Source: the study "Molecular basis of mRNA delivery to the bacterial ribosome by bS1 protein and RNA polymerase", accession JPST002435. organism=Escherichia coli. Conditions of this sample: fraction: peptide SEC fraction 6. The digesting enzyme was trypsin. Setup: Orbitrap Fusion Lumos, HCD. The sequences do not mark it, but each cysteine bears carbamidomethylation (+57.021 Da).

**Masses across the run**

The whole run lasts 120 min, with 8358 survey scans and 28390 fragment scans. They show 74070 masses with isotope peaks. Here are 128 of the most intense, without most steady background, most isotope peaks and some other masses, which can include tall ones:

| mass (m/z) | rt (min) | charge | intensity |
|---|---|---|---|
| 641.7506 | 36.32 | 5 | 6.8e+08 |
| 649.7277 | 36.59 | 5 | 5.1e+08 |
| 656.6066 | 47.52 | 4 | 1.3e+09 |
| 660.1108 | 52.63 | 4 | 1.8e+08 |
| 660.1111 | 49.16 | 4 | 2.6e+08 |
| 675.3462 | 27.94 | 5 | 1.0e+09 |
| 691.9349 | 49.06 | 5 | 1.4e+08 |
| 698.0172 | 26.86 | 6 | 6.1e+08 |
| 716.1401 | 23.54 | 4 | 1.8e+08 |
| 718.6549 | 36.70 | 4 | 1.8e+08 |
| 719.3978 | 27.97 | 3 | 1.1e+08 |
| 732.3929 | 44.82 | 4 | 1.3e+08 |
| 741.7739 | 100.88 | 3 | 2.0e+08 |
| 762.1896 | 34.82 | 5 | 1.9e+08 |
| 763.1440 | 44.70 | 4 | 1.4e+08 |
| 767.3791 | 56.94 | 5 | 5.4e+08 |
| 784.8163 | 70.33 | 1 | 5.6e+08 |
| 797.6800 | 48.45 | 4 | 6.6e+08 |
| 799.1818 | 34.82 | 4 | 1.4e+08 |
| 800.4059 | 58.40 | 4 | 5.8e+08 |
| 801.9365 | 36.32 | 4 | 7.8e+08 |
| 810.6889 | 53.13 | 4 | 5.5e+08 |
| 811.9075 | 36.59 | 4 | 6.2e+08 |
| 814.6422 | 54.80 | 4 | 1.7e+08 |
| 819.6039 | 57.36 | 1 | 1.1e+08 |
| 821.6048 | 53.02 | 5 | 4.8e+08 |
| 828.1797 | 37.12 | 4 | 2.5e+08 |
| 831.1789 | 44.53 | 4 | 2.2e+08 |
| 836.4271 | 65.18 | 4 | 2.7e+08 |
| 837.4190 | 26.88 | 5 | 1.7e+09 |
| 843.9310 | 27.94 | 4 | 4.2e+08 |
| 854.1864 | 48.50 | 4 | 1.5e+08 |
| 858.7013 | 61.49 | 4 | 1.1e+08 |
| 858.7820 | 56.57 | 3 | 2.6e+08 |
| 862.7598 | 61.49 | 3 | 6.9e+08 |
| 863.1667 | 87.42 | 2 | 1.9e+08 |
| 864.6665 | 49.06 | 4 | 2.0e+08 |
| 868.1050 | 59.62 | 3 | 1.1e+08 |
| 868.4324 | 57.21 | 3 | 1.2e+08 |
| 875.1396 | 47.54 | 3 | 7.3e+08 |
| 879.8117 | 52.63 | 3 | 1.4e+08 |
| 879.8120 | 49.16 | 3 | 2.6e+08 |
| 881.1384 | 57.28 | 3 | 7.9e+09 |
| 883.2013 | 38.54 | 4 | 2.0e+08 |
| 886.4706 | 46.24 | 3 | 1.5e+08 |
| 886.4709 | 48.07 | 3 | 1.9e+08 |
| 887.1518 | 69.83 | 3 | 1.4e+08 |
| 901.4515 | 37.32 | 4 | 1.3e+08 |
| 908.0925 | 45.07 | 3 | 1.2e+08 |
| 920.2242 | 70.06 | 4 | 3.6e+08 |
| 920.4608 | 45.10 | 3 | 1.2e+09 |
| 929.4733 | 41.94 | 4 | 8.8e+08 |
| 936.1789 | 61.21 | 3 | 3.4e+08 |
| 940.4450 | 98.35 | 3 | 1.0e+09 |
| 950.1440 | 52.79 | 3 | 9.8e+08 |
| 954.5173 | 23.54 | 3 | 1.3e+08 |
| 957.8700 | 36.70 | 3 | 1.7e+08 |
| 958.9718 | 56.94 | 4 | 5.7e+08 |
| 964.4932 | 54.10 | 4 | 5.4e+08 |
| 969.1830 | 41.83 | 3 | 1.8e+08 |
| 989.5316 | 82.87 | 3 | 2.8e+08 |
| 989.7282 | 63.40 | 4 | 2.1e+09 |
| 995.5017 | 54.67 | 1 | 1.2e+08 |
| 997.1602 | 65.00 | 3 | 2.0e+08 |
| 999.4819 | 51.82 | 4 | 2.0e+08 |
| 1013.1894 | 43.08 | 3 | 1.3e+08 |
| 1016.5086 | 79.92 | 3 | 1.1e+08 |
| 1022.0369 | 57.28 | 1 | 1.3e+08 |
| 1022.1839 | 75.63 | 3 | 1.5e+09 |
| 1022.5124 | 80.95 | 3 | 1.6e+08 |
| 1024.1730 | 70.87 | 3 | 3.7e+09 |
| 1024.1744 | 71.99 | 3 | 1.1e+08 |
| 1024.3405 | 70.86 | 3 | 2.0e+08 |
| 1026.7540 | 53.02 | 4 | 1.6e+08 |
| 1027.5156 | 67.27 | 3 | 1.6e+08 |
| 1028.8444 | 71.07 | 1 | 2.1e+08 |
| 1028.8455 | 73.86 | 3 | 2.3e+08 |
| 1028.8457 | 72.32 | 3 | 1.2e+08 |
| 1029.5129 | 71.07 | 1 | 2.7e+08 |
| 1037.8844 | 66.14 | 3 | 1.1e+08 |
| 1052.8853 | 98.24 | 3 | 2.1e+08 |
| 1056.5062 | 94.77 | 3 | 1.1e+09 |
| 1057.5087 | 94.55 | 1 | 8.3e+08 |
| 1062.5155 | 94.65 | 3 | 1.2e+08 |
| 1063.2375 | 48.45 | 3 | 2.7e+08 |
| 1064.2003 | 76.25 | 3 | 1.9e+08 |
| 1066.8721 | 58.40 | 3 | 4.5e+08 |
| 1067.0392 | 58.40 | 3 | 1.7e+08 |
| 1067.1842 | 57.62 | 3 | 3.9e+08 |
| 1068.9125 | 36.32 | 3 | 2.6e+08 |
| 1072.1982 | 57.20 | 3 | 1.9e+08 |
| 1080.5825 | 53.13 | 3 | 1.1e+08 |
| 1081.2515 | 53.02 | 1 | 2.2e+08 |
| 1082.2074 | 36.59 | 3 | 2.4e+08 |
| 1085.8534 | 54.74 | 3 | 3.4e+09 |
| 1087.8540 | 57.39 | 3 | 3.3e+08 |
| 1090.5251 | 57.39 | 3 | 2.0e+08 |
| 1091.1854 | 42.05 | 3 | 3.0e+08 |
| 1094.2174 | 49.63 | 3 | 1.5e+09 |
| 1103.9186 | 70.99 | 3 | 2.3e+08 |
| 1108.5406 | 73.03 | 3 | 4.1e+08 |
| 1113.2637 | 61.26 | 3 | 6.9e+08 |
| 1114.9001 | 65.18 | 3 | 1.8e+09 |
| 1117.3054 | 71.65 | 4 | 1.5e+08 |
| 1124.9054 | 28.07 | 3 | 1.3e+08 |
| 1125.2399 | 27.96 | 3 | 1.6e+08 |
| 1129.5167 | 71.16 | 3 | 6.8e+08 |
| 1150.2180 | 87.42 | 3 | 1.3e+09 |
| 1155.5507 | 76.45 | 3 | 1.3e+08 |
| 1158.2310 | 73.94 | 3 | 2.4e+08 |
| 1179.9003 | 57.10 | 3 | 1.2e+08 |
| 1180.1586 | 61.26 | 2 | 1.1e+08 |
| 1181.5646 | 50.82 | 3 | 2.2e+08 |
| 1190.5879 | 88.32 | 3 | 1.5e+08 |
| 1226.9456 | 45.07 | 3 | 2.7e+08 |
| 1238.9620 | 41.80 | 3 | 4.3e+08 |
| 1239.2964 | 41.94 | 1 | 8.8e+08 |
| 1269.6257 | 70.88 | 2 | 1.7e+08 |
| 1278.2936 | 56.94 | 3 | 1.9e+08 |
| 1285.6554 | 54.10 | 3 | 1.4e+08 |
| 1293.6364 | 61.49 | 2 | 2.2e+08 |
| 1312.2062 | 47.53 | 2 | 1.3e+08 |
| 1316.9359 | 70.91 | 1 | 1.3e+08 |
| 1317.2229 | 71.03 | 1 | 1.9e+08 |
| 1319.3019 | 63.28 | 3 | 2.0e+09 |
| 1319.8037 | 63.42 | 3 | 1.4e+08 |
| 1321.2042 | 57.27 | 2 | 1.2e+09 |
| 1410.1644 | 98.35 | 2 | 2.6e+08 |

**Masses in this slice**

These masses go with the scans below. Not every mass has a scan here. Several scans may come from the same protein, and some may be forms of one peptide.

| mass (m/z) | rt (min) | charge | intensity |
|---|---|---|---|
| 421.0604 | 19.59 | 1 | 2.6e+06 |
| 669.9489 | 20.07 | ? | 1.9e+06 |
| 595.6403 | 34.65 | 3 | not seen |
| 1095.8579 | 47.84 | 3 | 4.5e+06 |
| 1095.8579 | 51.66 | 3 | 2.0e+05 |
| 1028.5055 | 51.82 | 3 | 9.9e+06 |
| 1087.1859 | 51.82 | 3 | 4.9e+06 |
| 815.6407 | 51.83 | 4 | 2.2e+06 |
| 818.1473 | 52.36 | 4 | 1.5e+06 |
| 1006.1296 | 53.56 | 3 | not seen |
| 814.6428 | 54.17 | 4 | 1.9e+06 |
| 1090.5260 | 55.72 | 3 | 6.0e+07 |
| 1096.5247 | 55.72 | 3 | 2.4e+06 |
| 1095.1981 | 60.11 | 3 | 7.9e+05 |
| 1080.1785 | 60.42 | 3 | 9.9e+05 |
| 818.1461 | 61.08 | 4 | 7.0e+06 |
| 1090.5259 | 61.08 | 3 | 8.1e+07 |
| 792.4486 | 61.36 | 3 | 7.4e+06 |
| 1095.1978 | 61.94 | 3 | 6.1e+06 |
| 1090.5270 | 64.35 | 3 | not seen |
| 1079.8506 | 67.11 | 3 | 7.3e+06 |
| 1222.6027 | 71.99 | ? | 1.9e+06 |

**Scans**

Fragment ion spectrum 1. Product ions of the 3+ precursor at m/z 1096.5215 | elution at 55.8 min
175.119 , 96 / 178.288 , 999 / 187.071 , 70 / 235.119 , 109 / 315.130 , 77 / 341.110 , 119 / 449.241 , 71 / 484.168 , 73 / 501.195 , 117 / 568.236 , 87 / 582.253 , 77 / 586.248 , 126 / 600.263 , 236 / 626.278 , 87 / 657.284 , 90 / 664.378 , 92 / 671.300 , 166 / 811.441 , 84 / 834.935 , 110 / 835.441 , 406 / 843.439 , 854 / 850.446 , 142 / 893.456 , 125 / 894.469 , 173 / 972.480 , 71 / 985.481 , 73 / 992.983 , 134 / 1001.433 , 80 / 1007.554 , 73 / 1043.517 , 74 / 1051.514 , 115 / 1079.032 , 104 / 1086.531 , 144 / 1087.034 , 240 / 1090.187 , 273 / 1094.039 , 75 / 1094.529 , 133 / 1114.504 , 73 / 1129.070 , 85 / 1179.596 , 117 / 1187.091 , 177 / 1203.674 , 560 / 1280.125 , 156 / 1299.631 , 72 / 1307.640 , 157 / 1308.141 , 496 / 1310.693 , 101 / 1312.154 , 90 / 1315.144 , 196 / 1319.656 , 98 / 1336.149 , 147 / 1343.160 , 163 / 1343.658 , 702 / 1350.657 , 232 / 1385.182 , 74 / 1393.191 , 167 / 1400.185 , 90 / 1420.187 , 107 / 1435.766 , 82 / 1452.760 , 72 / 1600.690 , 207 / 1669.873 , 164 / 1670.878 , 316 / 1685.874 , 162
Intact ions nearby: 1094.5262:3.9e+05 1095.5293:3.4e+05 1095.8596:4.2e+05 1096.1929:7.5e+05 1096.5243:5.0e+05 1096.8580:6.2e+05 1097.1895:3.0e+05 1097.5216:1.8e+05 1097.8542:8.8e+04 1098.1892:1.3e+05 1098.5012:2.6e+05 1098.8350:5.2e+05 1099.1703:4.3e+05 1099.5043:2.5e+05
Peptide matches:
  GDGEQVAGGETVANW[Dioxidation]DPHTMPVITEVSGFVR (0.35)
From: DNA-directed RNA polymerase subunit beta' (rpoC, P0A8T8), if the peptide is right
Fragment matches: y1 175.119; internal-GEQ 315.130; b4-H2O 341.110; b6-H2O 568.236; b6 586.248; b7 657.284; y6 664.378; y15 2+ 835.441; y8 894.469; y17-H2O 2+ 992.983; y9 1007.554; y19 2+ 1094.529; y11 1203.674; y13 1435.766; y15 1669.873; y15 isotope 1670.878

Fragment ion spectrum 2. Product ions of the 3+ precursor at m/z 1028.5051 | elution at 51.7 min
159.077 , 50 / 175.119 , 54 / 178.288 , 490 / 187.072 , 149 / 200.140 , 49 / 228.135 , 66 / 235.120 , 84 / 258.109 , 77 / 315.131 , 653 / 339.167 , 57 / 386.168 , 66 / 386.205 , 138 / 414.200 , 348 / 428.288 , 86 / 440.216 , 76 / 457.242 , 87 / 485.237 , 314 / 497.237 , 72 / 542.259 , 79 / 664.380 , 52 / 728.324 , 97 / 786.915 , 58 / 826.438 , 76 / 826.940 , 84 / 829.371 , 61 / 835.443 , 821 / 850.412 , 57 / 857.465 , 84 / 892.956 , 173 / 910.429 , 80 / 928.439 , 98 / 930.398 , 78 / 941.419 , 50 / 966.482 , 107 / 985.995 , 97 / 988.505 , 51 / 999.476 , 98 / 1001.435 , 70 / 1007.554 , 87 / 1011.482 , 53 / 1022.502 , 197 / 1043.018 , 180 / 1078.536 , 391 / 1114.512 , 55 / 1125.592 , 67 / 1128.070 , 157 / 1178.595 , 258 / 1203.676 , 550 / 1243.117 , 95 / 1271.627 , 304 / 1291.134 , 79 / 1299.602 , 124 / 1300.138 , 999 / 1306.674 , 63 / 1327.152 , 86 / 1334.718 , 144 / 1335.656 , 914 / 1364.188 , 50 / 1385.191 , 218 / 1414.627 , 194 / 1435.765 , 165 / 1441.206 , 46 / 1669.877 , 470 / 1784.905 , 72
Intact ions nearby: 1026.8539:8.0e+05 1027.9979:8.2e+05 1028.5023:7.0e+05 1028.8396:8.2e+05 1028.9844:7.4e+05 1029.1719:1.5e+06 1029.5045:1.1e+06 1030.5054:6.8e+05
Peptide matches:
  GEQVAGGETVANWDPHTMPVITEVSGFVR (0.99)
From: DNA-directed RNA polymerase subunit beta' (rpoC, P0A8T8)
Fragment matches: a2 159.077; y1 175.119; b2 187.072; internal-QV-CO 200.140; internal-QV 228.135; internal-PH 235.120; internal-EQ 258.109; b3 315.131; a4 386.205; b4 414.200; a5 457.242; b5 485.237; b6 542.259; y6 664.380; b8 728.324; y14 2+ 786.915; y15-H2O 2+ 826.438; y15-H2O 2+ isotope 826.940; b9 829.371; y15 2+ 835.443; y16 2+ 892.956; b10-H2O 910.429; b10 928.439; y27 3+ 966.482; y17 2+ 985.995; b11 999.476; y9 1007.554; parent-H2O 3+ 1022.502; y18 2+ 1043.018; y19 2+ 1078.536; y20 2+ 1128.070; y21 2+ 1178.595; y11 1203.676; y22 2+ 1243.117; y23 2+ 1271.627; y24-H2O 2+ 1291.134; b13 1299.602; y24 2+ 1300.138; y25-NH3 2+ 1327.152; y12 1334.718; y25 2+ 1335.656; y26 2+ 1385.191; b14 1414.627; y13 1435.765; y15 1669.877; y16 1784.905

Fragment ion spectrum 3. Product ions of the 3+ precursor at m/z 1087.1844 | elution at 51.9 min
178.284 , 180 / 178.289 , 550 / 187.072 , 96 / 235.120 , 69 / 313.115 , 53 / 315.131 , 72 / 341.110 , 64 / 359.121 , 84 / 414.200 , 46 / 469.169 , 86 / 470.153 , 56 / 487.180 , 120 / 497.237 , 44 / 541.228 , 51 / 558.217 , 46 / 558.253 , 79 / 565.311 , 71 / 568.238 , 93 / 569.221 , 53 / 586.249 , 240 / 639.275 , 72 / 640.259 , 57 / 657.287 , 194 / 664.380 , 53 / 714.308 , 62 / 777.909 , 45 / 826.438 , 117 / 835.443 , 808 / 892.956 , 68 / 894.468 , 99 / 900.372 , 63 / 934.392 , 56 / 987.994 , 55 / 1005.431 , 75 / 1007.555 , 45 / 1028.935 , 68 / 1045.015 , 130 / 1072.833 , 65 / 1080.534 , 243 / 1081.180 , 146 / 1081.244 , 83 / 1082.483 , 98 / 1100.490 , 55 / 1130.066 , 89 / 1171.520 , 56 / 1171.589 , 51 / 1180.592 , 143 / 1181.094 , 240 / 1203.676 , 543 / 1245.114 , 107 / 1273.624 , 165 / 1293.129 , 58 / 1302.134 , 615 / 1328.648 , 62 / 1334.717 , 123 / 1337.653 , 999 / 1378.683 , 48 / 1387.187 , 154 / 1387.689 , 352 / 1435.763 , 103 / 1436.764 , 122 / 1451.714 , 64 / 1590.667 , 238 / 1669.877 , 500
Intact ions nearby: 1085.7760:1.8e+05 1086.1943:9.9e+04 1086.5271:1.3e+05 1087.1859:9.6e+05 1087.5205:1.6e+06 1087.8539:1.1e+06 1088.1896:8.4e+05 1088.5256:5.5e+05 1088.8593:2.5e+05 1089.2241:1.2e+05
Against scan 2, the neutral mass is about 176.04 Da heavier. The two peak together, so the shorter may have broken off the longer in the ion source. Shared peaks include scan 2's y6, y9, y11, y12, y13, y15, y15 2+ and y16 2+. Moved by the same mass: that scan's b14 to 1590.667 (b16 here).
Peptide matches:
  GDGEQVAGGETVANW[Trp->Kynurenin]DPHTMPVITEVSGFVR (0.90)
From: DNA-directed RNA polymerase subunit beta' (rpoC, P0A8T8)
Fragment matches: internal-GE 187.072; internal-PH 235.120; internal-GEQ 315.131; b4-H2O 341.110; b4 359.121; internal-GEQV 414.200; b5-H2O 469.169; b5-NH3 470.153; b5 487.180; a6 558.253; y5 565.311; b6-H2O 568.238; b6-NH3 569.221; b6 586.249; b7-H2O 639.275; b7-NH3 640.259; b7 657.287; y6 664.380; b8 714.308; y14-H2O 2+ 777.909; y15-H2O 2+ 826.438; y15 2+ 835.443; y16 2+ 892.956; y8 894.468; b10 900.372; y17 2+ 987.994; y9 1007.555; b20 2+ 1028.935; y18 2+ 1045.015; y19 2+ 1080.534; parent-H2O 3+ 1081.180; b12-H2O 1082.483; b12 1100.490; y20 2+ 1130.066; b13 1171.520; y21-H2O 2+ 1171.589; y21 2+ 1180.592; y21 2+ isotope 1181.094; y11 1203.676; y22 2+ 1245.114; y23 2+ 1273.624; y24-H2O 2+ 1293.129; y24 2+ 1302.134; y25-H2O 2+ 1328.648; y12 1334.717; y25 2+ 1337.653; y26-NH3 2+ 1378.683; y26 2+ 1387.187; y26 2+ isotope 1387.689; y13 1435.763; y13 isotope 1436.764; b16 1590.667; y15 1669.877

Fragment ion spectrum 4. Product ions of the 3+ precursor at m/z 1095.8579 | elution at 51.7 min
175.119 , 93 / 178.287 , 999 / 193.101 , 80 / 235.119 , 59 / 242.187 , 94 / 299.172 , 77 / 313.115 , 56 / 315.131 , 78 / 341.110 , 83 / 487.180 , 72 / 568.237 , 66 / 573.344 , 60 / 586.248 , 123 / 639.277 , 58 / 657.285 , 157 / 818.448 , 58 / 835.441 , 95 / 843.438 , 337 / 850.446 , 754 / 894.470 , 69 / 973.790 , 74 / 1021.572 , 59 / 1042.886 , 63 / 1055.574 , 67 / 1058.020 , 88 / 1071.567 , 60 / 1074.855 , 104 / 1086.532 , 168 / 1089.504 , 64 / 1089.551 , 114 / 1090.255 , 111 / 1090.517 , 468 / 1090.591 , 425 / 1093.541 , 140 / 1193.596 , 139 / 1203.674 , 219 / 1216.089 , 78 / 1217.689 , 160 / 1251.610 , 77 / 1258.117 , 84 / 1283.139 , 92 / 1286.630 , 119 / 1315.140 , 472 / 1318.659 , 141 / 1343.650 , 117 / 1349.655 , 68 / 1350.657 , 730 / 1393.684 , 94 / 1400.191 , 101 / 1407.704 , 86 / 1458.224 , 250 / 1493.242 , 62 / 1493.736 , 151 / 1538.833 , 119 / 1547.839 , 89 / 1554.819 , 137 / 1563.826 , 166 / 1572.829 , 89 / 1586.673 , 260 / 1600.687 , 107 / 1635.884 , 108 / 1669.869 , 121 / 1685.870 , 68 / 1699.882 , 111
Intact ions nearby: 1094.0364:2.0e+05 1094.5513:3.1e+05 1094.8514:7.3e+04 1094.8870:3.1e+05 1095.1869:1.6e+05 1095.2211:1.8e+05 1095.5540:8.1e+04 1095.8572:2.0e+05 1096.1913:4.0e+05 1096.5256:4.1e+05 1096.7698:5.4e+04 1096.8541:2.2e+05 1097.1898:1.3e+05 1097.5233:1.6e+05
Peptide matches: no confident match

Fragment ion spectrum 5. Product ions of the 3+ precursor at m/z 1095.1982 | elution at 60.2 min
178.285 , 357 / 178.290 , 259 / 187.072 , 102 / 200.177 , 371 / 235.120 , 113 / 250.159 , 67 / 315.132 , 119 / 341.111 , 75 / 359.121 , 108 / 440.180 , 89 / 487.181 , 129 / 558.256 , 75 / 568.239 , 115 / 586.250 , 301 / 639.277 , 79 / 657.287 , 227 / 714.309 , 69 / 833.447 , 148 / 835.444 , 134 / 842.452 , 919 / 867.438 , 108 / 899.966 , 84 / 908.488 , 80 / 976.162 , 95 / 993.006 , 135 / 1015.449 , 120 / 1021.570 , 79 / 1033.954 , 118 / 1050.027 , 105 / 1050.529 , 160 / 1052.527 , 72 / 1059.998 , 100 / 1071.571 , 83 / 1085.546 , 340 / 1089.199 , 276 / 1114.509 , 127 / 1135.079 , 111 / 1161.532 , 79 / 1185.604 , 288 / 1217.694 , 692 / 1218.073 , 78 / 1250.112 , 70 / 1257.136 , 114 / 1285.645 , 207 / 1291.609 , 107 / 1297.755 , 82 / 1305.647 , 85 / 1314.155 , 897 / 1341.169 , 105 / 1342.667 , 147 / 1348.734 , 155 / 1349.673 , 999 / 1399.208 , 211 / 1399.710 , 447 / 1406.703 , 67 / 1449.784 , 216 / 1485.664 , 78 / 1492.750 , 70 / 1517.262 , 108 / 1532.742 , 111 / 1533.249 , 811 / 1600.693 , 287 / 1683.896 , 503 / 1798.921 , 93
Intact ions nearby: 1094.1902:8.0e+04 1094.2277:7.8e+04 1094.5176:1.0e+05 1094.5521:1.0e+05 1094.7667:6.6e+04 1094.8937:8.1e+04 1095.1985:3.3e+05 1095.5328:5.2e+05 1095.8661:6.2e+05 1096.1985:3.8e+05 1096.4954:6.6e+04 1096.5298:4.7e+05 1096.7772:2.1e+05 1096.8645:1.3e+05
Compared with scan 3, the neutral mass is about 24.04 Da heavier. Shared peaks include that scan's b4, b5, b6, b7 and b8. Moved by the same mass, divided by the ion's charge: scan 3's y22 2+ to 1257.136, y23 2+ to 1285.645, y24 2+ to 1314.155, y25 2+ to 1349.673, y26 2+ to 1399.208.
Peptide matches:
  GDGEQVAGGE[Methyl]TVANWDPHTMPVITE[Methyl]VSGFVR (0.85)
From: DNA-directed RNA polymerase subunit beta' (rpoC, P0A8T8)
Fragment matches: internal-GE 187.072; internal-PH 235.120; internal-GEQ 315.132; b4-H2O 341.111; b4 359.121; b5 487.181; a6 558.256; b6-H2O 568.239; b6 586.250; b7-H2O 639.277; b7 657.287; b8 714.309; y15-H2O 2+ 833.447; y15 2+ 842.452; y16 2+ 899.966; y8 908.488; y17 2+ 993.006; y9 1021.570; b20 2+ 1033.954; y18 2+ 1050.027; y18 2+ isotope 1050.529; y19 2+ 1085.546; parent-H2O 3+ 1089.199; b12 1114.509; y20 2+ 1135.079; y21 2+ 1185.604; y11 1217.694; y22 2+ 1257.136; y23 2+ 1285.645; y24-NH3 2+ 1305.647; y24 2+ 1314.155; y25-NH3 2+ 1341.169; y12 1348.734; y25 2+ 1349.673; y26 2+ 1399.208; y26 2+ isotope 1399.710; y13 1449.784; b15 1485.664; b16 1600.693; y15 1683.896; y16 1798.921

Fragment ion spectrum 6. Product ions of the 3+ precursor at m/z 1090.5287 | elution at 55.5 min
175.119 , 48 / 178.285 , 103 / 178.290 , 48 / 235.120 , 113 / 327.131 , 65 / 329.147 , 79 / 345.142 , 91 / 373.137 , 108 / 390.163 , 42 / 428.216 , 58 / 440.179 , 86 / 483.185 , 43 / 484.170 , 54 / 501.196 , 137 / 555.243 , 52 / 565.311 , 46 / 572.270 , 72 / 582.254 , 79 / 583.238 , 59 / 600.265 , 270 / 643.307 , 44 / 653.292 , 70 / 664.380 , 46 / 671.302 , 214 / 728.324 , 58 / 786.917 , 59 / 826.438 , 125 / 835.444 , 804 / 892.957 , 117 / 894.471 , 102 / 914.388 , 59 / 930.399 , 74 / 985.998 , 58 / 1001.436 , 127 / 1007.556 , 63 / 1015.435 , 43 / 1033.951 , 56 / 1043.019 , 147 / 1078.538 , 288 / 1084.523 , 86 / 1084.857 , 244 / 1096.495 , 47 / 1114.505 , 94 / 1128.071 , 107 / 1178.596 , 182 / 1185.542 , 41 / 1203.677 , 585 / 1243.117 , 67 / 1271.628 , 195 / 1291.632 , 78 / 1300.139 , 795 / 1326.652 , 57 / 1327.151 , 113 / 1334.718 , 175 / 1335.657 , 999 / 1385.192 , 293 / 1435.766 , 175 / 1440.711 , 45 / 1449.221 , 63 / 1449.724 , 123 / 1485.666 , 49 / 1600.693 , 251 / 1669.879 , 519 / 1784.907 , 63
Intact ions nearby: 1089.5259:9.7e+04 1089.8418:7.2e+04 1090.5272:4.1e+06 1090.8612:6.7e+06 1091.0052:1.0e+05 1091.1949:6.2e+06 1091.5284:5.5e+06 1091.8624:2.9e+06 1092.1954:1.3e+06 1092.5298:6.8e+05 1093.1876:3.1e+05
Relative to scan 5, this peptide measures about 14.01 Da lighter. Shared peaks include scan 5's b12, b15, b16 and b20 2+. Shifted by that mass: that scan's y8 to 894.471, y9 to 1007.556, y11 to 1203.677, y12 to 1334.718, y13 to 1435.766.
Peptide matches:
  GDGE[Methyl]QVAGGETVANWDPHTMPVITEVSGFVR (0.60)
  GD[Methyl]GEQVAGGETVANWDPHTMPVITEVSGFVR (0.25)
The peaks do not settle the modification site.
From: DNA-directed RNA polymerase subunit beta' (rpoC, P0A8T8)
Fragment matches (best match): y1 175.119; internal-PH 235.120; internal-GE[Methyl]Q 329.147; a4 345.142; b4 373.137; internal-GE[Methyl]QV 428.216; b5-H2O 483.185; b5-NH3 484.170; b5 501.196; y5 565.311; a6 572.270; b6-H2O 582.254; b6-NH3 583.238; b6 600.265; a7 643.307; b7-H2O 653.292; y6 664.380; b7 671.302; b8 728.324; y14 2+ 786.917; y15-H2O 2+ 826.438; y15 2+ 835.444; y16 2+ 892.957; y8 894.471; b10 914.388; y17 2+ 985.998; y9 1007.556; b11 1015.435; b20 2+ 1033.951; y18 2+ 1043.019; y19 2+ 1078.538; parent-H2O 3+ 1084.523; parent-NH3 3+ 1084.857; b12-H2O 1096.495; b12 1114.505; y20 2+ 1128.071; y21 2+ 1178.596; b13 1185.542; y11 1203.677; y22 2+ 1243.117; y23 2+ 1271.628; y24-NH3 2+ 1291.632; y24 2+ 1300.139; y25-H2O 2+ 1326.652; y25-NH3 2+ 1327.151; y12 1334.718; y25 2+ 1335.657; y26 2+ 1385.192; y13 1435.766; y27-NH3 2+ 1440.711; y27 2+ 1449.221; y27 2+ isotope 1449.724; b15 1485.666; b16 1600.693; y15 1669.879; y16 1784.907

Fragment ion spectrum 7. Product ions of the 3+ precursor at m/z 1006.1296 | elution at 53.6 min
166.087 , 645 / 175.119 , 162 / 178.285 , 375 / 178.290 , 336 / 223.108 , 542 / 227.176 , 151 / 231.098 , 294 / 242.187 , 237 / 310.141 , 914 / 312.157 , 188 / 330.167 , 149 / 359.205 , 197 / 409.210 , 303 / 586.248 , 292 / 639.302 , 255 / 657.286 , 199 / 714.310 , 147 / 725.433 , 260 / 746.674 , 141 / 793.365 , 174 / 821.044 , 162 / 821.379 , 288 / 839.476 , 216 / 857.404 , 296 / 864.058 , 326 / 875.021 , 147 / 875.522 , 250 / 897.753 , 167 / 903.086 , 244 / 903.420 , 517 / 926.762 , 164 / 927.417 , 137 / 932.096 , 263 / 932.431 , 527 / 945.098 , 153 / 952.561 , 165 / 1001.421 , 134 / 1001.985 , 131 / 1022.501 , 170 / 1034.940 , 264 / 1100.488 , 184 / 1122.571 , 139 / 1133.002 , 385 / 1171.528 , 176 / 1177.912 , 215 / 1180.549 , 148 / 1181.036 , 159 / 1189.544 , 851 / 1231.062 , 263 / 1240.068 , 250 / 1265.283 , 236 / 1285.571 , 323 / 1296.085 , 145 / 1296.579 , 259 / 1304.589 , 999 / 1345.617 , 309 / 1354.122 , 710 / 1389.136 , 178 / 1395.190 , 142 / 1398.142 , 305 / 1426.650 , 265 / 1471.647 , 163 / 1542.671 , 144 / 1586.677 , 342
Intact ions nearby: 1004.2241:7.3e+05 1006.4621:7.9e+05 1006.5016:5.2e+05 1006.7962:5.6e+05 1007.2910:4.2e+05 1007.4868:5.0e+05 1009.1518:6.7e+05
Compared with scan 3, this peptide measures about 243.16 Da lighter. The peaks in common include scan 3's b6, b7, b8, b12 and b13. Moved by the same mass, divided by the ion's charge: that scan's y24 2+ to 1180.549 (y22 2+ here).
Peptide matches:
  GDGEQVAGGETVANWDPHTM[Oxidation]PVITEVSGF (0.95)
From: DNA-directed RNA polymerase subunit beta' (rpoC, P0A8T8)
Fragment matches: y1 166.087; y2 223.108; internal-ET 231.098; y3 310.141; internal-ETV-H2O 312.157; internal-ETV 330.167; y4 409.210; b6 586.248; y6 639.302; b7 657.286; b8 714.310; y15-H2O 2+ 857.404; b11 1001.421; b20 2+ 1034.940; b12 1100.488; b22 2+ 1133.002; b13 1171.528; y22 2+ 1180.549; b23-NH3 2+ 1181.036; b23 2+ 1189.544; b24-H2O 2+ 1231.062; b24 2+ 1240.068; b14 1285.571; b25-NH3 2+ 1296.085; b25-NH3 2+ isotope 1296.579; b25 2+ 1304.589; b26-NH3 2+ 1345.617; b26 2+ 1354.122; b27-NH3 2+ 1389.136; b15 1471.647; b16 1586.677

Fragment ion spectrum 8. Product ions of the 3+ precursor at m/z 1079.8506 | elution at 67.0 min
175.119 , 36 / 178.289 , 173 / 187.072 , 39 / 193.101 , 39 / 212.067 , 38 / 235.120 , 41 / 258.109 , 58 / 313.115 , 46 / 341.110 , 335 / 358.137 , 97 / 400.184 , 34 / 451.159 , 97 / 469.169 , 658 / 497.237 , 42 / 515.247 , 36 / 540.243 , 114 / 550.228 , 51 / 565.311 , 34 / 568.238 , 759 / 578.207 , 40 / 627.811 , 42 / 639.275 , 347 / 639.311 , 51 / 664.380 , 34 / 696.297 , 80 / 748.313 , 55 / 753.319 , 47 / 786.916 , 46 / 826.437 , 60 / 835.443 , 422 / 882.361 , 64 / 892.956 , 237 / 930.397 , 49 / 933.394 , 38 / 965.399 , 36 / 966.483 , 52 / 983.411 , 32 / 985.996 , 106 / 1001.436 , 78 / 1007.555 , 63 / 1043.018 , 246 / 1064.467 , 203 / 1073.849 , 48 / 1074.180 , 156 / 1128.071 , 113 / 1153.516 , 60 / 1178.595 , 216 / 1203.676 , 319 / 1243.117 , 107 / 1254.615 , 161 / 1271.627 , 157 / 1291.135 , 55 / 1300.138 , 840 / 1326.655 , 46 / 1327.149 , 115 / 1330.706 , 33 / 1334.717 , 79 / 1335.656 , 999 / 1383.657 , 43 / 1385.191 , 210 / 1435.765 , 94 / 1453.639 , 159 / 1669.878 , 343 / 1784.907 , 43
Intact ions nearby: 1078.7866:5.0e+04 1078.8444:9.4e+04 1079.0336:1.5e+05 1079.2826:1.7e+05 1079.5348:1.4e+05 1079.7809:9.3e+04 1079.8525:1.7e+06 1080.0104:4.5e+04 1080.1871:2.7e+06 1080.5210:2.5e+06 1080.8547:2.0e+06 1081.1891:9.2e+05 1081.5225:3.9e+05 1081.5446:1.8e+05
Compared with scan 3, the neutral mass is about 22.00 Da lighter. Recurring here: that scan's y6, y9, y11, y12, y13, y15, y15 2+ and y16 2+.
Peptide matches:
  GD[Dehydrated]GEQVAGGETVANWDPHTMPVITEVSGFVR (0.65)
  GDGE[Dehydrated]QVAGGETVANWDPHTMPVITEVSGFVR (0.20)
The peaks do not settle the modification site.
From: DNA-directed RNA polymerase subunit beta' (rpoC, P0A8T8)
Fragment matches (best match): y1 175.119; internal-GE 187.072; b3 212.067; internal-PH 235.120; internal-EQ 258.109; a4 313.115; b4 341.110; b5-H2O 451.159; b5 469.169; a6 540.243; b6-H2O 550.228; y5 565.311; b6 568.238; b7 639.275; y6 664.380; b8 696.297; b9 753.319; y14 2+ 786.916; y15-H2O 2+ 826.437; y15 2+ 835.443; b10 882.361; y16 2+ 892.956; b11-H2O 965.399; b11 983.411; y17 2+ 985.996; y9 1007.555; y18 2+ 1043.018; b12-H2O 1064.467; parent-H2O 3+ 1073.849; parent-NH3 3+ 1074.180; y20 2+ 1128.071; b13 1153.516; y21 2+ 1178.595; y11 1203.676; y22 2+ 1243.117; y23 2+ 1271.627; y24-H2O 2+ 1291.135; y24 2+ 1300.138; y25-H2O 2+ 1326.655; y25-NH3 2+ 1327.149; y12 1334.717; y25 2+ 1335.656; y26 2+ 1385.191; y13 1435.765; b15 1453.639; y15 1669.878; y16 1784.907

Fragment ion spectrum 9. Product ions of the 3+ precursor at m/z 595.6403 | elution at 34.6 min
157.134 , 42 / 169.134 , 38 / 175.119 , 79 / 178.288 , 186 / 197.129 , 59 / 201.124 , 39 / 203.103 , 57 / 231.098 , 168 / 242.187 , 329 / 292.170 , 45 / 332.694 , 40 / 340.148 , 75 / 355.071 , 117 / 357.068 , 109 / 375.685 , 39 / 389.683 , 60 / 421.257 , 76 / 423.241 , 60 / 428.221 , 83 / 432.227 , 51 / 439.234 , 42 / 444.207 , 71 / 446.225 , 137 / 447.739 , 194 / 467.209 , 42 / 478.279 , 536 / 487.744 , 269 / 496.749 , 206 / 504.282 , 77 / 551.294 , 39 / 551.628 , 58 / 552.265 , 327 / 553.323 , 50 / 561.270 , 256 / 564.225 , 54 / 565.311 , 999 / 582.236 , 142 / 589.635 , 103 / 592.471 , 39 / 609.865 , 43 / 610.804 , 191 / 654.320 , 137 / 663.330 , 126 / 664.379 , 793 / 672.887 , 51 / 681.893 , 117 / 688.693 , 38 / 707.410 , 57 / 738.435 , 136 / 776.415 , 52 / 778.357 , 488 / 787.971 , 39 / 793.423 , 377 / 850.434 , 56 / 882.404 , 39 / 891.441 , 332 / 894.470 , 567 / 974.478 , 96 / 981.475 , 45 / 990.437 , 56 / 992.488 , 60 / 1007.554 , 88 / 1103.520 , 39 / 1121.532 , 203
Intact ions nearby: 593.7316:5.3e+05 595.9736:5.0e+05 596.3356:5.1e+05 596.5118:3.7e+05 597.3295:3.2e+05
Relative to scan 2, this peptide measures about 1298.59 Da lighter. Shared peaks include that scan's y1, y6 and y9.
Peptide matches:
  DPHTMPVITEVSGFVR (0.99)
From: DNA-directed RNA polymerase subunit beta' (rpoC, P0A8T8)
Fragment matches: internal-PV-CO 169.134; y1 175.119; internal-PV 197.129; internal-TE-CO 203.103; internal-TE 231.098; y6 2+ 332.694; b6 2+ 340.148; b7 2+ 389.683; y3 421.257; b8 2+ 446.225; y8 2+ 447.739; internal-PHTM 467.209; y4 478.279; b9-H2O 2+ 487.744; b9 2+ 496.749; y9 2+ 504.282; b10-H2O 2+ 552.265; b10 2+ 561.270; b5-H2O 564.225; y5 565.311; b5 582.236; parent-H2O 3+ 589.635; b11 2+ 610.804; b12 2+ 654.320; internal-PHTMPV 663.330; y6 664.379; b7 778.357; y7 793.423; b8 891.441; y8 894.470; b9-H2O 974.478; b9 992.488; y9 1007.554; b10-H2O 1103.520; b10 1121.532

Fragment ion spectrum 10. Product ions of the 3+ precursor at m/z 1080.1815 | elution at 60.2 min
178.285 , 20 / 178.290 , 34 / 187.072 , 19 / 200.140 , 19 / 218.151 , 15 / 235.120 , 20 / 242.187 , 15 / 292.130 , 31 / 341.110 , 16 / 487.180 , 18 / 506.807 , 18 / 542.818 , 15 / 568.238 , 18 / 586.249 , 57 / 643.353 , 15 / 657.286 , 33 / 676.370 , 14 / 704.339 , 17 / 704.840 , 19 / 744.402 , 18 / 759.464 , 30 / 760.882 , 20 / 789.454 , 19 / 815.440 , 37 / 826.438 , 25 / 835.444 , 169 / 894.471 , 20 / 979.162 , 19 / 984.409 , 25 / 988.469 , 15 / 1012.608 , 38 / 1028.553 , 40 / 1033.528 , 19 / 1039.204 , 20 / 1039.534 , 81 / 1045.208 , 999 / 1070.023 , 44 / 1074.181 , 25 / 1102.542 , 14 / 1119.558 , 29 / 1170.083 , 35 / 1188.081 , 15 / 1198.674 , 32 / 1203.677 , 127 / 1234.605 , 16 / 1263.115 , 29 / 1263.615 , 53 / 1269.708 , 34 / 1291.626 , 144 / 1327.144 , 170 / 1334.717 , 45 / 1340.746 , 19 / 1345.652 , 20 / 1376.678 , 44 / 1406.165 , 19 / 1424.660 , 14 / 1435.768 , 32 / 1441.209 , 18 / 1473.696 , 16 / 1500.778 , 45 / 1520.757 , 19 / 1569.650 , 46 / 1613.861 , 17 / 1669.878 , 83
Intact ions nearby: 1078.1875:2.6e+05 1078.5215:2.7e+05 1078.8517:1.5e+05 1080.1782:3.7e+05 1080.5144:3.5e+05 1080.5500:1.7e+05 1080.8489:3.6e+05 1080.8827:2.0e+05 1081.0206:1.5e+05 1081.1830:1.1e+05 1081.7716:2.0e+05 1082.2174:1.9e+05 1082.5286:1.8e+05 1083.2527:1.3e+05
Peptide matches:
  GDGEQVAGGETVAN[Ammonia-loss]WDPHTMPVITEVSGFVR (0.35)
From: DNA-directed RNA polymerase subunit beta' (rpoC, P0A8T8), if the peptide is right
Fragment matches: internal-SGF 292.130; b4-H2O 341.110; b5 487.180; b6-H2O 568.238; b6 586.249; b7 657.286; y15-H2O 2+ 826.438; y15 2+ 835.444; y8 894.471; y19 2+ 1070.023; parent-H2O 3+ 1074.181; y20 2+ 1119.558; y21 2+ 1170.083; y11 1203.677; y22 2+ 1234.605; y23 2+ 1263.115; y23 2+ isotope 1263.615; y24 2+ 1291.626; y25 2+ 1327.144; y12 1334.717; y26 2+ 1376.678; y13 1435.768; b16 1569.650; y15 1669.878

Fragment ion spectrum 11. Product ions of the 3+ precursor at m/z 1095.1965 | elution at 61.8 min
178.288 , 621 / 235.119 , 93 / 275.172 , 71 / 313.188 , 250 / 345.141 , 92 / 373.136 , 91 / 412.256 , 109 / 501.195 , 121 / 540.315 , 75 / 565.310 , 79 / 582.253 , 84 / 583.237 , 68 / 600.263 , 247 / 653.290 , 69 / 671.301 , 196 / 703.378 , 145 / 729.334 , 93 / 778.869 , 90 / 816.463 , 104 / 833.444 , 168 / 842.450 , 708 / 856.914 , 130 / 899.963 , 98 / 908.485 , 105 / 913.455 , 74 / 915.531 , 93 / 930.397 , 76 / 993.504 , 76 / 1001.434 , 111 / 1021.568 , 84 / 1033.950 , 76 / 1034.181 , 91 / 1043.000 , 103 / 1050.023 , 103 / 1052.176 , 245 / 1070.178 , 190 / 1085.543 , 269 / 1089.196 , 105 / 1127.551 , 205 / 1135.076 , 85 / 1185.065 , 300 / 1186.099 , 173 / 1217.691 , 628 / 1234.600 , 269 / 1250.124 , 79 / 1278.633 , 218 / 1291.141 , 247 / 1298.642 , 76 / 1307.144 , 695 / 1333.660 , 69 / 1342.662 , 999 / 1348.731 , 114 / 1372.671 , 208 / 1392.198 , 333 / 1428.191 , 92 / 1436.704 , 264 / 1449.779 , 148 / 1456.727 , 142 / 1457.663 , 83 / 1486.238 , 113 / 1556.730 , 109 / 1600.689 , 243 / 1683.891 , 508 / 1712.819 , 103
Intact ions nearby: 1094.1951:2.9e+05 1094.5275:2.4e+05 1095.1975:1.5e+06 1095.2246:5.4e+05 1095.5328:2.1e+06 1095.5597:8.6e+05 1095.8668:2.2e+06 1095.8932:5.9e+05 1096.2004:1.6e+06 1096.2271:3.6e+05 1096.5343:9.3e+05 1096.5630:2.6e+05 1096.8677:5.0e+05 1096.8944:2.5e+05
The same precursor as scan 5, but 2 min later. A modification may sit on another residue here, which would move the fragments between the two sites. Shared peaks include scan 5's y12, y13, y15, y15 2+, y16 2+, y18 2+, y19 2+ and y20 2+.
Peptide matches:
  GDGE[Methyl]QVAGGETVANWDPHTMPVITE[Methyl]VSGFVR (0.60)
  GD[Methyl]GEQVAGGETVANWDPHTMPVITE[Methyl]VSGFVR (0.25)
The peaks do not settle the modification site.
From: DNA-directed RNA polymerase subunit beta' (rpoC, P0A8T8)
Fragment matches (best match): internal-PH 235.119; a4 345.141; b4 373.136; b5 501.195; y5 565.310; b6-H2O 582.253; b6-NH3 583.237; b6 600.263; b7-H2O 653.290; b7 671.301; y15-H2O 2+ 833.444; y15 2+ 842.450; y16 2+ 899.963; y8 908.485; y9 1021.568; b20 2+ 1033.950; y18 2+ 1050.023; y19 2+ 1085.543; parent-H2O 3+ 1089.196; y20 2+ 1135.076; y11 1217.691; y22 2+ 1250.124; y23 2+ 1278.633; y24-NH3 2+ 1298.642; y24 2+ 1307.144; y25-H2O 2+ 1333.660; y25 2+ 1342.662; y12 1348.731; y26 2+ 1392.198; y13 1449.779; b16 1600.689; y15 1683.891

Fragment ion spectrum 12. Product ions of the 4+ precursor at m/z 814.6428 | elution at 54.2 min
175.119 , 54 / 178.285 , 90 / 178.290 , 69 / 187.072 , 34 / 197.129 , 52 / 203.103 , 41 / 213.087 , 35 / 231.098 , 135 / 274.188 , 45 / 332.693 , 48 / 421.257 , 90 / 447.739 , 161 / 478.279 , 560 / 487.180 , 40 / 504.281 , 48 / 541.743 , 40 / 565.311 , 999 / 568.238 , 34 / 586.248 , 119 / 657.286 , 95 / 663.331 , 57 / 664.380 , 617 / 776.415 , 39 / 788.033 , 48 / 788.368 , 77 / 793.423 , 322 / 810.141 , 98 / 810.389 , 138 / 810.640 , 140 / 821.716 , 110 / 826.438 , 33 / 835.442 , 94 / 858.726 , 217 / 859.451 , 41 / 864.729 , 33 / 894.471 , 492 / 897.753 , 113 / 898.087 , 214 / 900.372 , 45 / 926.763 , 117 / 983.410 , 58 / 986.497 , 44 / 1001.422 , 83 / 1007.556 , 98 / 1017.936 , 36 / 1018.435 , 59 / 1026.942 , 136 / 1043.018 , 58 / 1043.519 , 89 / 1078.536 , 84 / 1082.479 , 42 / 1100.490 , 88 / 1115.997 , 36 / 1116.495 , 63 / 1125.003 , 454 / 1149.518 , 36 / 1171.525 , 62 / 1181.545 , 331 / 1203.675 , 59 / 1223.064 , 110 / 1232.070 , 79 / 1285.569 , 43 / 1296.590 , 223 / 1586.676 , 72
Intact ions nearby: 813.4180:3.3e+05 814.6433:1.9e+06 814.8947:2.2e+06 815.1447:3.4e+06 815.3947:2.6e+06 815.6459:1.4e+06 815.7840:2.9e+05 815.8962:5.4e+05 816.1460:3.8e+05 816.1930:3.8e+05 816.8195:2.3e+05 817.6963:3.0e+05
Compared with scan 3, this peptide measures about 3.99 Da lighter. Recurring here: scan 3's b12, b13, y5, y6, y8, y9, y11 and y15 2+. Moved by the same mass, divided by the ion's charge: scan 3's b16 to 1586.676, b20 2+ to 1026.942, y18 2+ to 1043.018, y19 2+ to 1078.536.
Peptide matches:
  GDGEQVAGGETVANWDPHTMPVITEVSGFVR (0.99)
From: DNA-directed RNA polymerase subunit beta' (rpoC, P0A8T8)
Fragment matches: y1 175.119; internal-GE 187.072; internal-PV 197.129; internal-ET-CO 203.103; internal-DP 213.087; internal-ET 231.098; y2 274.188; y6 2+ 332.693; y3 421.257; y8 2+ 447.739; y4 478.279; b5 487.180; y9 2+ 504.281; y5 565.311; b6-H2O 568.238; b6 586.248; b7 657.286; internal-PHTMPV 663.331; y6 664.380; y7 793.423; parent-H2O 4+ 810.141; parent-NH3 4+ 810.389; parent-NH3 4+ isotope 810.640; y15-H2O 2+ 826.438; y15 2+ 835.442; y8 894.471; b10 900.372; b11-H2O 983.410; b11 1001.422; y9 1007.556; b20-H2O 2+ 1017.936; b20-NH3 2+ 1018.435; b20 2+ 1026.942; y18 2+ 1043.018; y18 2+ isotope 1043.519; y19 2+ 1078.536; b12-H2O 1082.479; b12 1100.490; b22-H2O 2+ 1115.997; b22-NH3 2+ 1116.495; b22 2+ 1125.003; b13 1171.525; b23 2+ 1181.545; y11 1203.675; b24-H2O 2+ 1223.064; b24 2+ 1232.070; b14 1285.569; b25 2+ 1296.590; b16 1586.676

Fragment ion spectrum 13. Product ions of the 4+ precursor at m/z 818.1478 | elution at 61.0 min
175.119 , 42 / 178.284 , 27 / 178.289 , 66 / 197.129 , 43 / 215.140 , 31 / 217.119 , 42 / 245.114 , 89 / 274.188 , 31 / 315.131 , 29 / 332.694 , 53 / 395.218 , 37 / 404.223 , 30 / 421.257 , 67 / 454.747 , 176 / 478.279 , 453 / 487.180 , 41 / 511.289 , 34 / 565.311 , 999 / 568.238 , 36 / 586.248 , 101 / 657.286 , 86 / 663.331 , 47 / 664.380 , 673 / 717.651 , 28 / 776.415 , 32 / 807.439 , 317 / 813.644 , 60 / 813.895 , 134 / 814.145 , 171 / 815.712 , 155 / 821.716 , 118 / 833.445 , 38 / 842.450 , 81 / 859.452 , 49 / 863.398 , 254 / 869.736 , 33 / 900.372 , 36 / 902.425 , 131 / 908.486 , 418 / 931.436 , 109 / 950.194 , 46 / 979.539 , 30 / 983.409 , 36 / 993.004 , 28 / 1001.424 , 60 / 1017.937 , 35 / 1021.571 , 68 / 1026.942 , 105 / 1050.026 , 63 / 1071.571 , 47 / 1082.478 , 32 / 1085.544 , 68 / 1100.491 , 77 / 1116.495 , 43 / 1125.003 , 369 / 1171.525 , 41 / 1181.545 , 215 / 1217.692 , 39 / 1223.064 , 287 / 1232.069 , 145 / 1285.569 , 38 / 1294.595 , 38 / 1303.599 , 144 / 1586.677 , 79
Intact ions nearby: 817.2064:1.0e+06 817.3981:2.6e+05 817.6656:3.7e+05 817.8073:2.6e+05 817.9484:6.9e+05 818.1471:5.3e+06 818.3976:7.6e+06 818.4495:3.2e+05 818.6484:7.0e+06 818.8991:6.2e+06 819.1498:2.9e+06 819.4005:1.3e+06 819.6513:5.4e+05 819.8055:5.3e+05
Relative to scan 5, this peptide measures about 14.01 Da lighter. Shared peaks include that scan's b7, y8, y9, y11, y15 2+, y17 2+, y18 2+ and y19 2+. Shifted by that mass, divided by the ion's charge: that scan's b12 to 1100.491, b16 to 1586.677, b20 2+ to 1026.942.
Peptide matches:
  GDGEQVAGGETVANWDPHTMPVITE[Methyl]VSGFVR (0.90)
From: DNA-directed RNA polymerase subunit beta' (rpoC, P0A8T8)
Fragment matches: y1 175.119; internal-PV 197.129; internal-IT 215.140; internal-TE[Methyl]-CO 217.119; internal-TE[Methyl] 245.114; y2 274.188; internal-GEQ 315.131; y6 2+ 332.694; y7-H2O 2+ 395.218; y7 2+ 404.223; y3 421.257; y8 2+ 454.747; y4 478.279; b5 487.180; y9 2+ 511.289; y5 565.311; b6-H2O 568.238; b6 586.248; b7 657.286; internal-PHTMPV 663.331; y6 664.380; y7 807.439; parent-H2O 4+ 813.644; parent-NH3 4+ 813.895; parent-NH3 4+ isotope 814.145; y15-H2O 2+ 833.445; y15 2+ 842.450; b10 900.372; y8 908.486; b11-H2O 983.409; y17 2+ 993.004; b11 1001.424; b20-H2O 2+ 1017.937; y9 1021.571; b20 2+ 1026.942; y18 2+ 1050.026; b12-H2O 1082.478; y19 2+ 1085.544; b12 1100.491; b22-NH3 2+ 1116.495; b22 2+ 1125.003; b13 1171.525; b23 2+ 1181.545; y11 1217.692; b24-H2O 2+ 1223.064; b24 2+ 1232.069; b14 1285.569; b25-H2O 2+ 1294.595; b25 2+ 1303.599; b16 1586.677

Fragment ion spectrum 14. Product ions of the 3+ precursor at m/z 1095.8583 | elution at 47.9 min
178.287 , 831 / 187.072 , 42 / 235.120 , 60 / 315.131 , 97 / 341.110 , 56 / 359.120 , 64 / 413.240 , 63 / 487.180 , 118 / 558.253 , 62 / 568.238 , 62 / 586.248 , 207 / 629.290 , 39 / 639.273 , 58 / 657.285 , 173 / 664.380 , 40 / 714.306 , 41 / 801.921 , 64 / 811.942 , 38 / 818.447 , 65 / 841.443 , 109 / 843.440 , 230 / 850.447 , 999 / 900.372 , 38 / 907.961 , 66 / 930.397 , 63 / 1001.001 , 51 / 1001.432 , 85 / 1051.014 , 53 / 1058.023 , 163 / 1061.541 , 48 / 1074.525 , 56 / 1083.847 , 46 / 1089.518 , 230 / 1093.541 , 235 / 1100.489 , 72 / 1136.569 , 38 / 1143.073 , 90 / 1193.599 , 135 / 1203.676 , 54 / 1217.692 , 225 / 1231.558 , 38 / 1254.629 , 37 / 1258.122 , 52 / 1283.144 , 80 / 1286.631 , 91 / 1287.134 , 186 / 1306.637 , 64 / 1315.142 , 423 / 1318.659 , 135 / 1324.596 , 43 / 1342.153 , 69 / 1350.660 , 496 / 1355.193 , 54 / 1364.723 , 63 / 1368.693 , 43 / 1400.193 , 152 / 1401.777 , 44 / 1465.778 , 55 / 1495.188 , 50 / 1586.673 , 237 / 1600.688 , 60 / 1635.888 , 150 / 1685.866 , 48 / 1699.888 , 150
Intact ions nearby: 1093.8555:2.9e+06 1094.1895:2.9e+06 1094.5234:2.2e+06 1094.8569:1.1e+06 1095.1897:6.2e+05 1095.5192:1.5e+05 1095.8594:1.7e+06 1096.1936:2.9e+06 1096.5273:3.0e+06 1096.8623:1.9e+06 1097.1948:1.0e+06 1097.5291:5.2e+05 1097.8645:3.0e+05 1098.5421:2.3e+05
Compared with scan 5, the neutral mass is about 1.98 Da heavier. Recurring here: that scan's b4, b5, b6, b7, b8 and y11. Shifted by that mass, divided by the ion's charge: scan 5's y22 2+ to 1258.122, y23 2+ to 1286.631, y24 2+ to 1315.142, y25 2+ to 1350.660, y26 2+ to 1400.193.
Peptide matches:
  GDGEQVAGGETVANWDPHTM[Oxidation]PVITE[Methyl]VSGFVR (0.80)
From: DNA-directed RNA polymerase subunit beta' (rpoC, P0A8T8), if the peptide is right
Fragment matches: internal-GE 187.072; internal-PH 235.120; internal-GEQ 315.131; b4-H2O 341.110; b4 359.120; b5 487.180; a6 558.253; b6-H2O 568.238; b6 586.248; a7 629.290; b7-H2O 639.273; b7 657.285; y6 664.380; b8 714.306; y14 2+ 801.921; y15-CH4SO 2+ 818.447; y15-H2O 2+ 841.443; y15 2+ 850.447; b10 900.372; y16 2+ 907.961; y17 2+ 1001.001; y18 2+ 1058.023; y19-CH4SO 2+ 1061.541; parent-CH4SO 3+ 1074.525; y19 2+ 1093.541; b12 1100.489; y20 2+ 1143.073; y21 2+ 1193.599; y11 1217.692; b24-NH3 2+ 1231.558; y23-CH4SO 2+ 1254.629; y22 2+ 1258.122; y24-CH4SO 2+ 1283.144; y23 2+ 1286.631; y23 2+ isotope 1287.134; y24-NH3 2+ 1306.637; y24 2+ 1315.142; y25-CH4SO 2+ 1318.659; y25-NH3 2+ 1342.153; y25 2+ 1350.660; y12 1364.723; y26 2+ 1400.193; y13-CH4SO 1401.777; y13 1465.778; b16 1586.673; y15-CH4SO 1635.888; y15 1699.888

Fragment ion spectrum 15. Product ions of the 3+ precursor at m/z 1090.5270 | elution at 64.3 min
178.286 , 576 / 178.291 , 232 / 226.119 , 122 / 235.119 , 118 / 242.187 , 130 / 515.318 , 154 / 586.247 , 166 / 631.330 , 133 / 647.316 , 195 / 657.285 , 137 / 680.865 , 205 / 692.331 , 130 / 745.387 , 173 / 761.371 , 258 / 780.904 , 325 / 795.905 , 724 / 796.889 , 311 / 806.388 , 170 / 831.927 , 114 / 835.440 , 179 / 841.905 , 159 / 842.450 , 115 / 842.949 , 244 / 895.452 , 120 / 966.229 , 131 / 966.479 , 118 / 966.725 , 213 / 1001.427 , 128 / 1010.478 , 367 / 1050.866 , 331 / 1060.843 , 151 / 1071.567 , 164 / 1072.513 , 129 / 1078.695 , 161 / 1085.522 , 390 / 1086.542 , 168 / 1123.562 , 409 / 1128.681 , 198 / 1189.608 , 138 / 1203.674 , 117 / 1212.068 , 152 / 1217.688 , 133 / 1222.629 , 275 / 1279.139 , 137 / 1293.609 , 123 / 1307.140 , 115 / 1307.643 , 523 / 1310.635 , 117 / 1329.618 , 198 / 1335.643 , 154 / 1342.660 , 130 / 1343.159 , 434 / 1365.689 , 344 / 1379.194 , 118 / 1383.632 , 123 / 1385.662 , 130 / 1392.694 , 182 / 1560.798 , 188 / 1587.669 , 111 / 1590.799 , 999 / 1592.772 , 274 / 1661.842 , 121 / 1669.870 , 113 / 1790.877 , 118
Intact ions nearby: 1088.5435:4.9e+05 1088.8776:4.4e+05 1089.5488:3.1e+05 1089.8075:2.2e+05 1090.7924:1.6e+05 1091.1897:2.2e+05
Peptide matches: no confident match

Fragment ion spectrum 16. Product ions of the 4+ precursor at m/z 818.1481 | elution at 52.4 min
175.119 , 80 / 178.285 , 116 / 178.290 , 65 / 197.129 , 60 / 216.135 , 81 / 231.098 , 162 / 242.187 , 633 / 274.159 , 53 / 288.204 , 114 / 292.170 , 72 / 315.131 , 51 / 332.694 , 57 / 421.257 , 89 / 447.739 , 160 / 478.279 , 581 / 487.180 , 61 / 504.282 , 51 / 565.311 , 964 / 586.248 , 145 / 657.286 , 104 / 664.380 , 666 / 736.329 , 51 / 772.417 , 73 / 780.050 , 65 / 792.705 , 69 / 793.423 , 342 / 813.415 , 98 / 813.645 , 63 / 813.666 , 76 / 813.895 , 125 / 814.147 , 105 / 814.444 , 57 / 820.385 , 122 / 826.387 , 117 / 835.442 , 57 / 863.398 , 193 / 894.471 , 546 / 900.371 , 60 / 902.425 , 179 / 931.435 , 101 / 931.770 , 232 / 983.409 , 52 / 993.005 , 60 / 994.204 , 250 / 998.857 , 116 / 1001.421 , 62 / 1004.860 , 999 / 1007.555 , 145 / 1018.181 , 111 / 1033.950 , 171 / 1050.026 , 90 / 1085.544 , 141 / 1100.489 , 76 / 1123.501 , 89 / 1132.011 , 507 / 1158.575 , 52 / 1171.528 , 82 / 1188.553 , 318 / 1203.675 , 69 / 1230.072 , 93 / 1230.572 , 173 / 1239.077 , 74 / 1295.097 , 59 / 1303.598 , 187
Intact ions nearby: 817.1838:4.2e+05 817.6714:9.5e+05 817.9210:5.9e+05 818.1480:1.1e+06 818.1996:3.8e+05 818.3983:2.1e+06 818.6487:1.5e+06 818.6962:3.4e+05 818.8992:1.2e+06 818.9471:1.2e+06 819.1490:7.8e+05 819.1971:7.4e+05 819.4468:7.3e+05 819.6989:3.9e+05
Peptide matches: none found

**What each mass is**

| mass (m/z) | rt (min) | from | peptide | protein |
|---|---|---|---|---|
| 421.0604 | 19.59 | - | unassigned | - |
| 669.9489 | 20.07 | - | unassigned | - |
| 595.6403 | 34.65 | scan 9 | DPHTMPVITEVSGFVR | rpoC |
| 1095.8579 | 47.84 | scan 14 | GDGEQVAGGETVANWDPHTM[Oxidation]PVITE[Methyl]VSGFVR (uncertain) | rpoC, if the peptide is right |
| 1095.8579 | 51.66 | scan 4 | unassigned | - |
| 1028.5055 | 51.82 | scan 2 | GEQVAGGETVANWDPHTMPVITEVSGFVR | rpoC |
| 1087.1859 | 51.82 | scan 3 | GDGEQVAGGETVANW[Trp->Kynurenin]DPHTMPVITEVSGFVR | rpoC |
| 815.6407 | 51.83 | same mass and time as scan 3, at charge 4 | GDGEQVAGGETVANW[Trp->Kynurenin]DPHTMPVITEVSGFVR | rpoC |
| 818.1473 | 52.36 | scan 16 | unassigned | - |
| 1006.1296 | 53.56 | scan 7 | GDGEQVAGGETVANWDPHTM[Oxidation]PVITEVSGF | rpoC |
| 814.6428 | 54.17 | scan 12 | GDGEQVAGGETVANWDPHTMPVITEVSGFVR | rpoC |
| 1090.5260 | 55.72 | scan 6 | GDGE[Methyl]QVAGGETVANWDPHTMPVITEVSGFVR (site uncertain) | rpoC |
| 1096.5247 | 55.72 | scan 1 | GDGEQVAGGETVANW[Dioxidation]DPHTMPVITEVSGFVR (only a guess) | rpoC, if the peptide is right |
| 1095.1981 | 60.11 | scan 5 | GDGEQVAGGE[Methyl]TVANWDPHTMPVITE[Methyl]VSGFVR | rpoC |
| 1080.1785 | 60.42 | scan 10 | GDGEQVAGGETVAN[Ammonia-loss]WDPHTMPVITEVSGFVR (only a guess) | rpoC, if the peptide is right |
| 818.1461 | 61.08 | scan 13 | GDGEQVAGGETVANWDPHTMPVITE[Methyl]VSGFVR | rpoC |
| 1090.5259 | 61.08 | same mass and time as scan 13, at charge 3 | GDGEQVAGGETVANWDPHTMPVITE[Methyl]VSGFVR | rpoC |
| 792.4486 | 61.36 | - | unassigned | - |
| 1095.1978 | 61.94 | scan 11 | GDGE[Methyl]QVAGGETVANWDPHTMPVITE[Methyl]VSGFVR (site uncertain) | rpoC |
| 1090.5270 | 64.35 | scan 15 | unassigned | - |
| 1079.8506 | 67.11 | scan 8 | GD[Dehydrated]GEQVAGGETVANWDPHTMPVITEVSGFVR (site uncertain) | rpoC |
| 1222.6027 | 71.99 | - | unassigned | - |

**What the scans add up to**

- Scans 2, 3, 5, 6, 7, 8, 9, 11, 12 and 13: 4 peptides of DNA-directed RNA polymerase subunit beta' (rpoC, P0A8T8). These scans cover residues 1006-1036 of its 1407 residues. Scans 1, 10 and 14 may belong here too.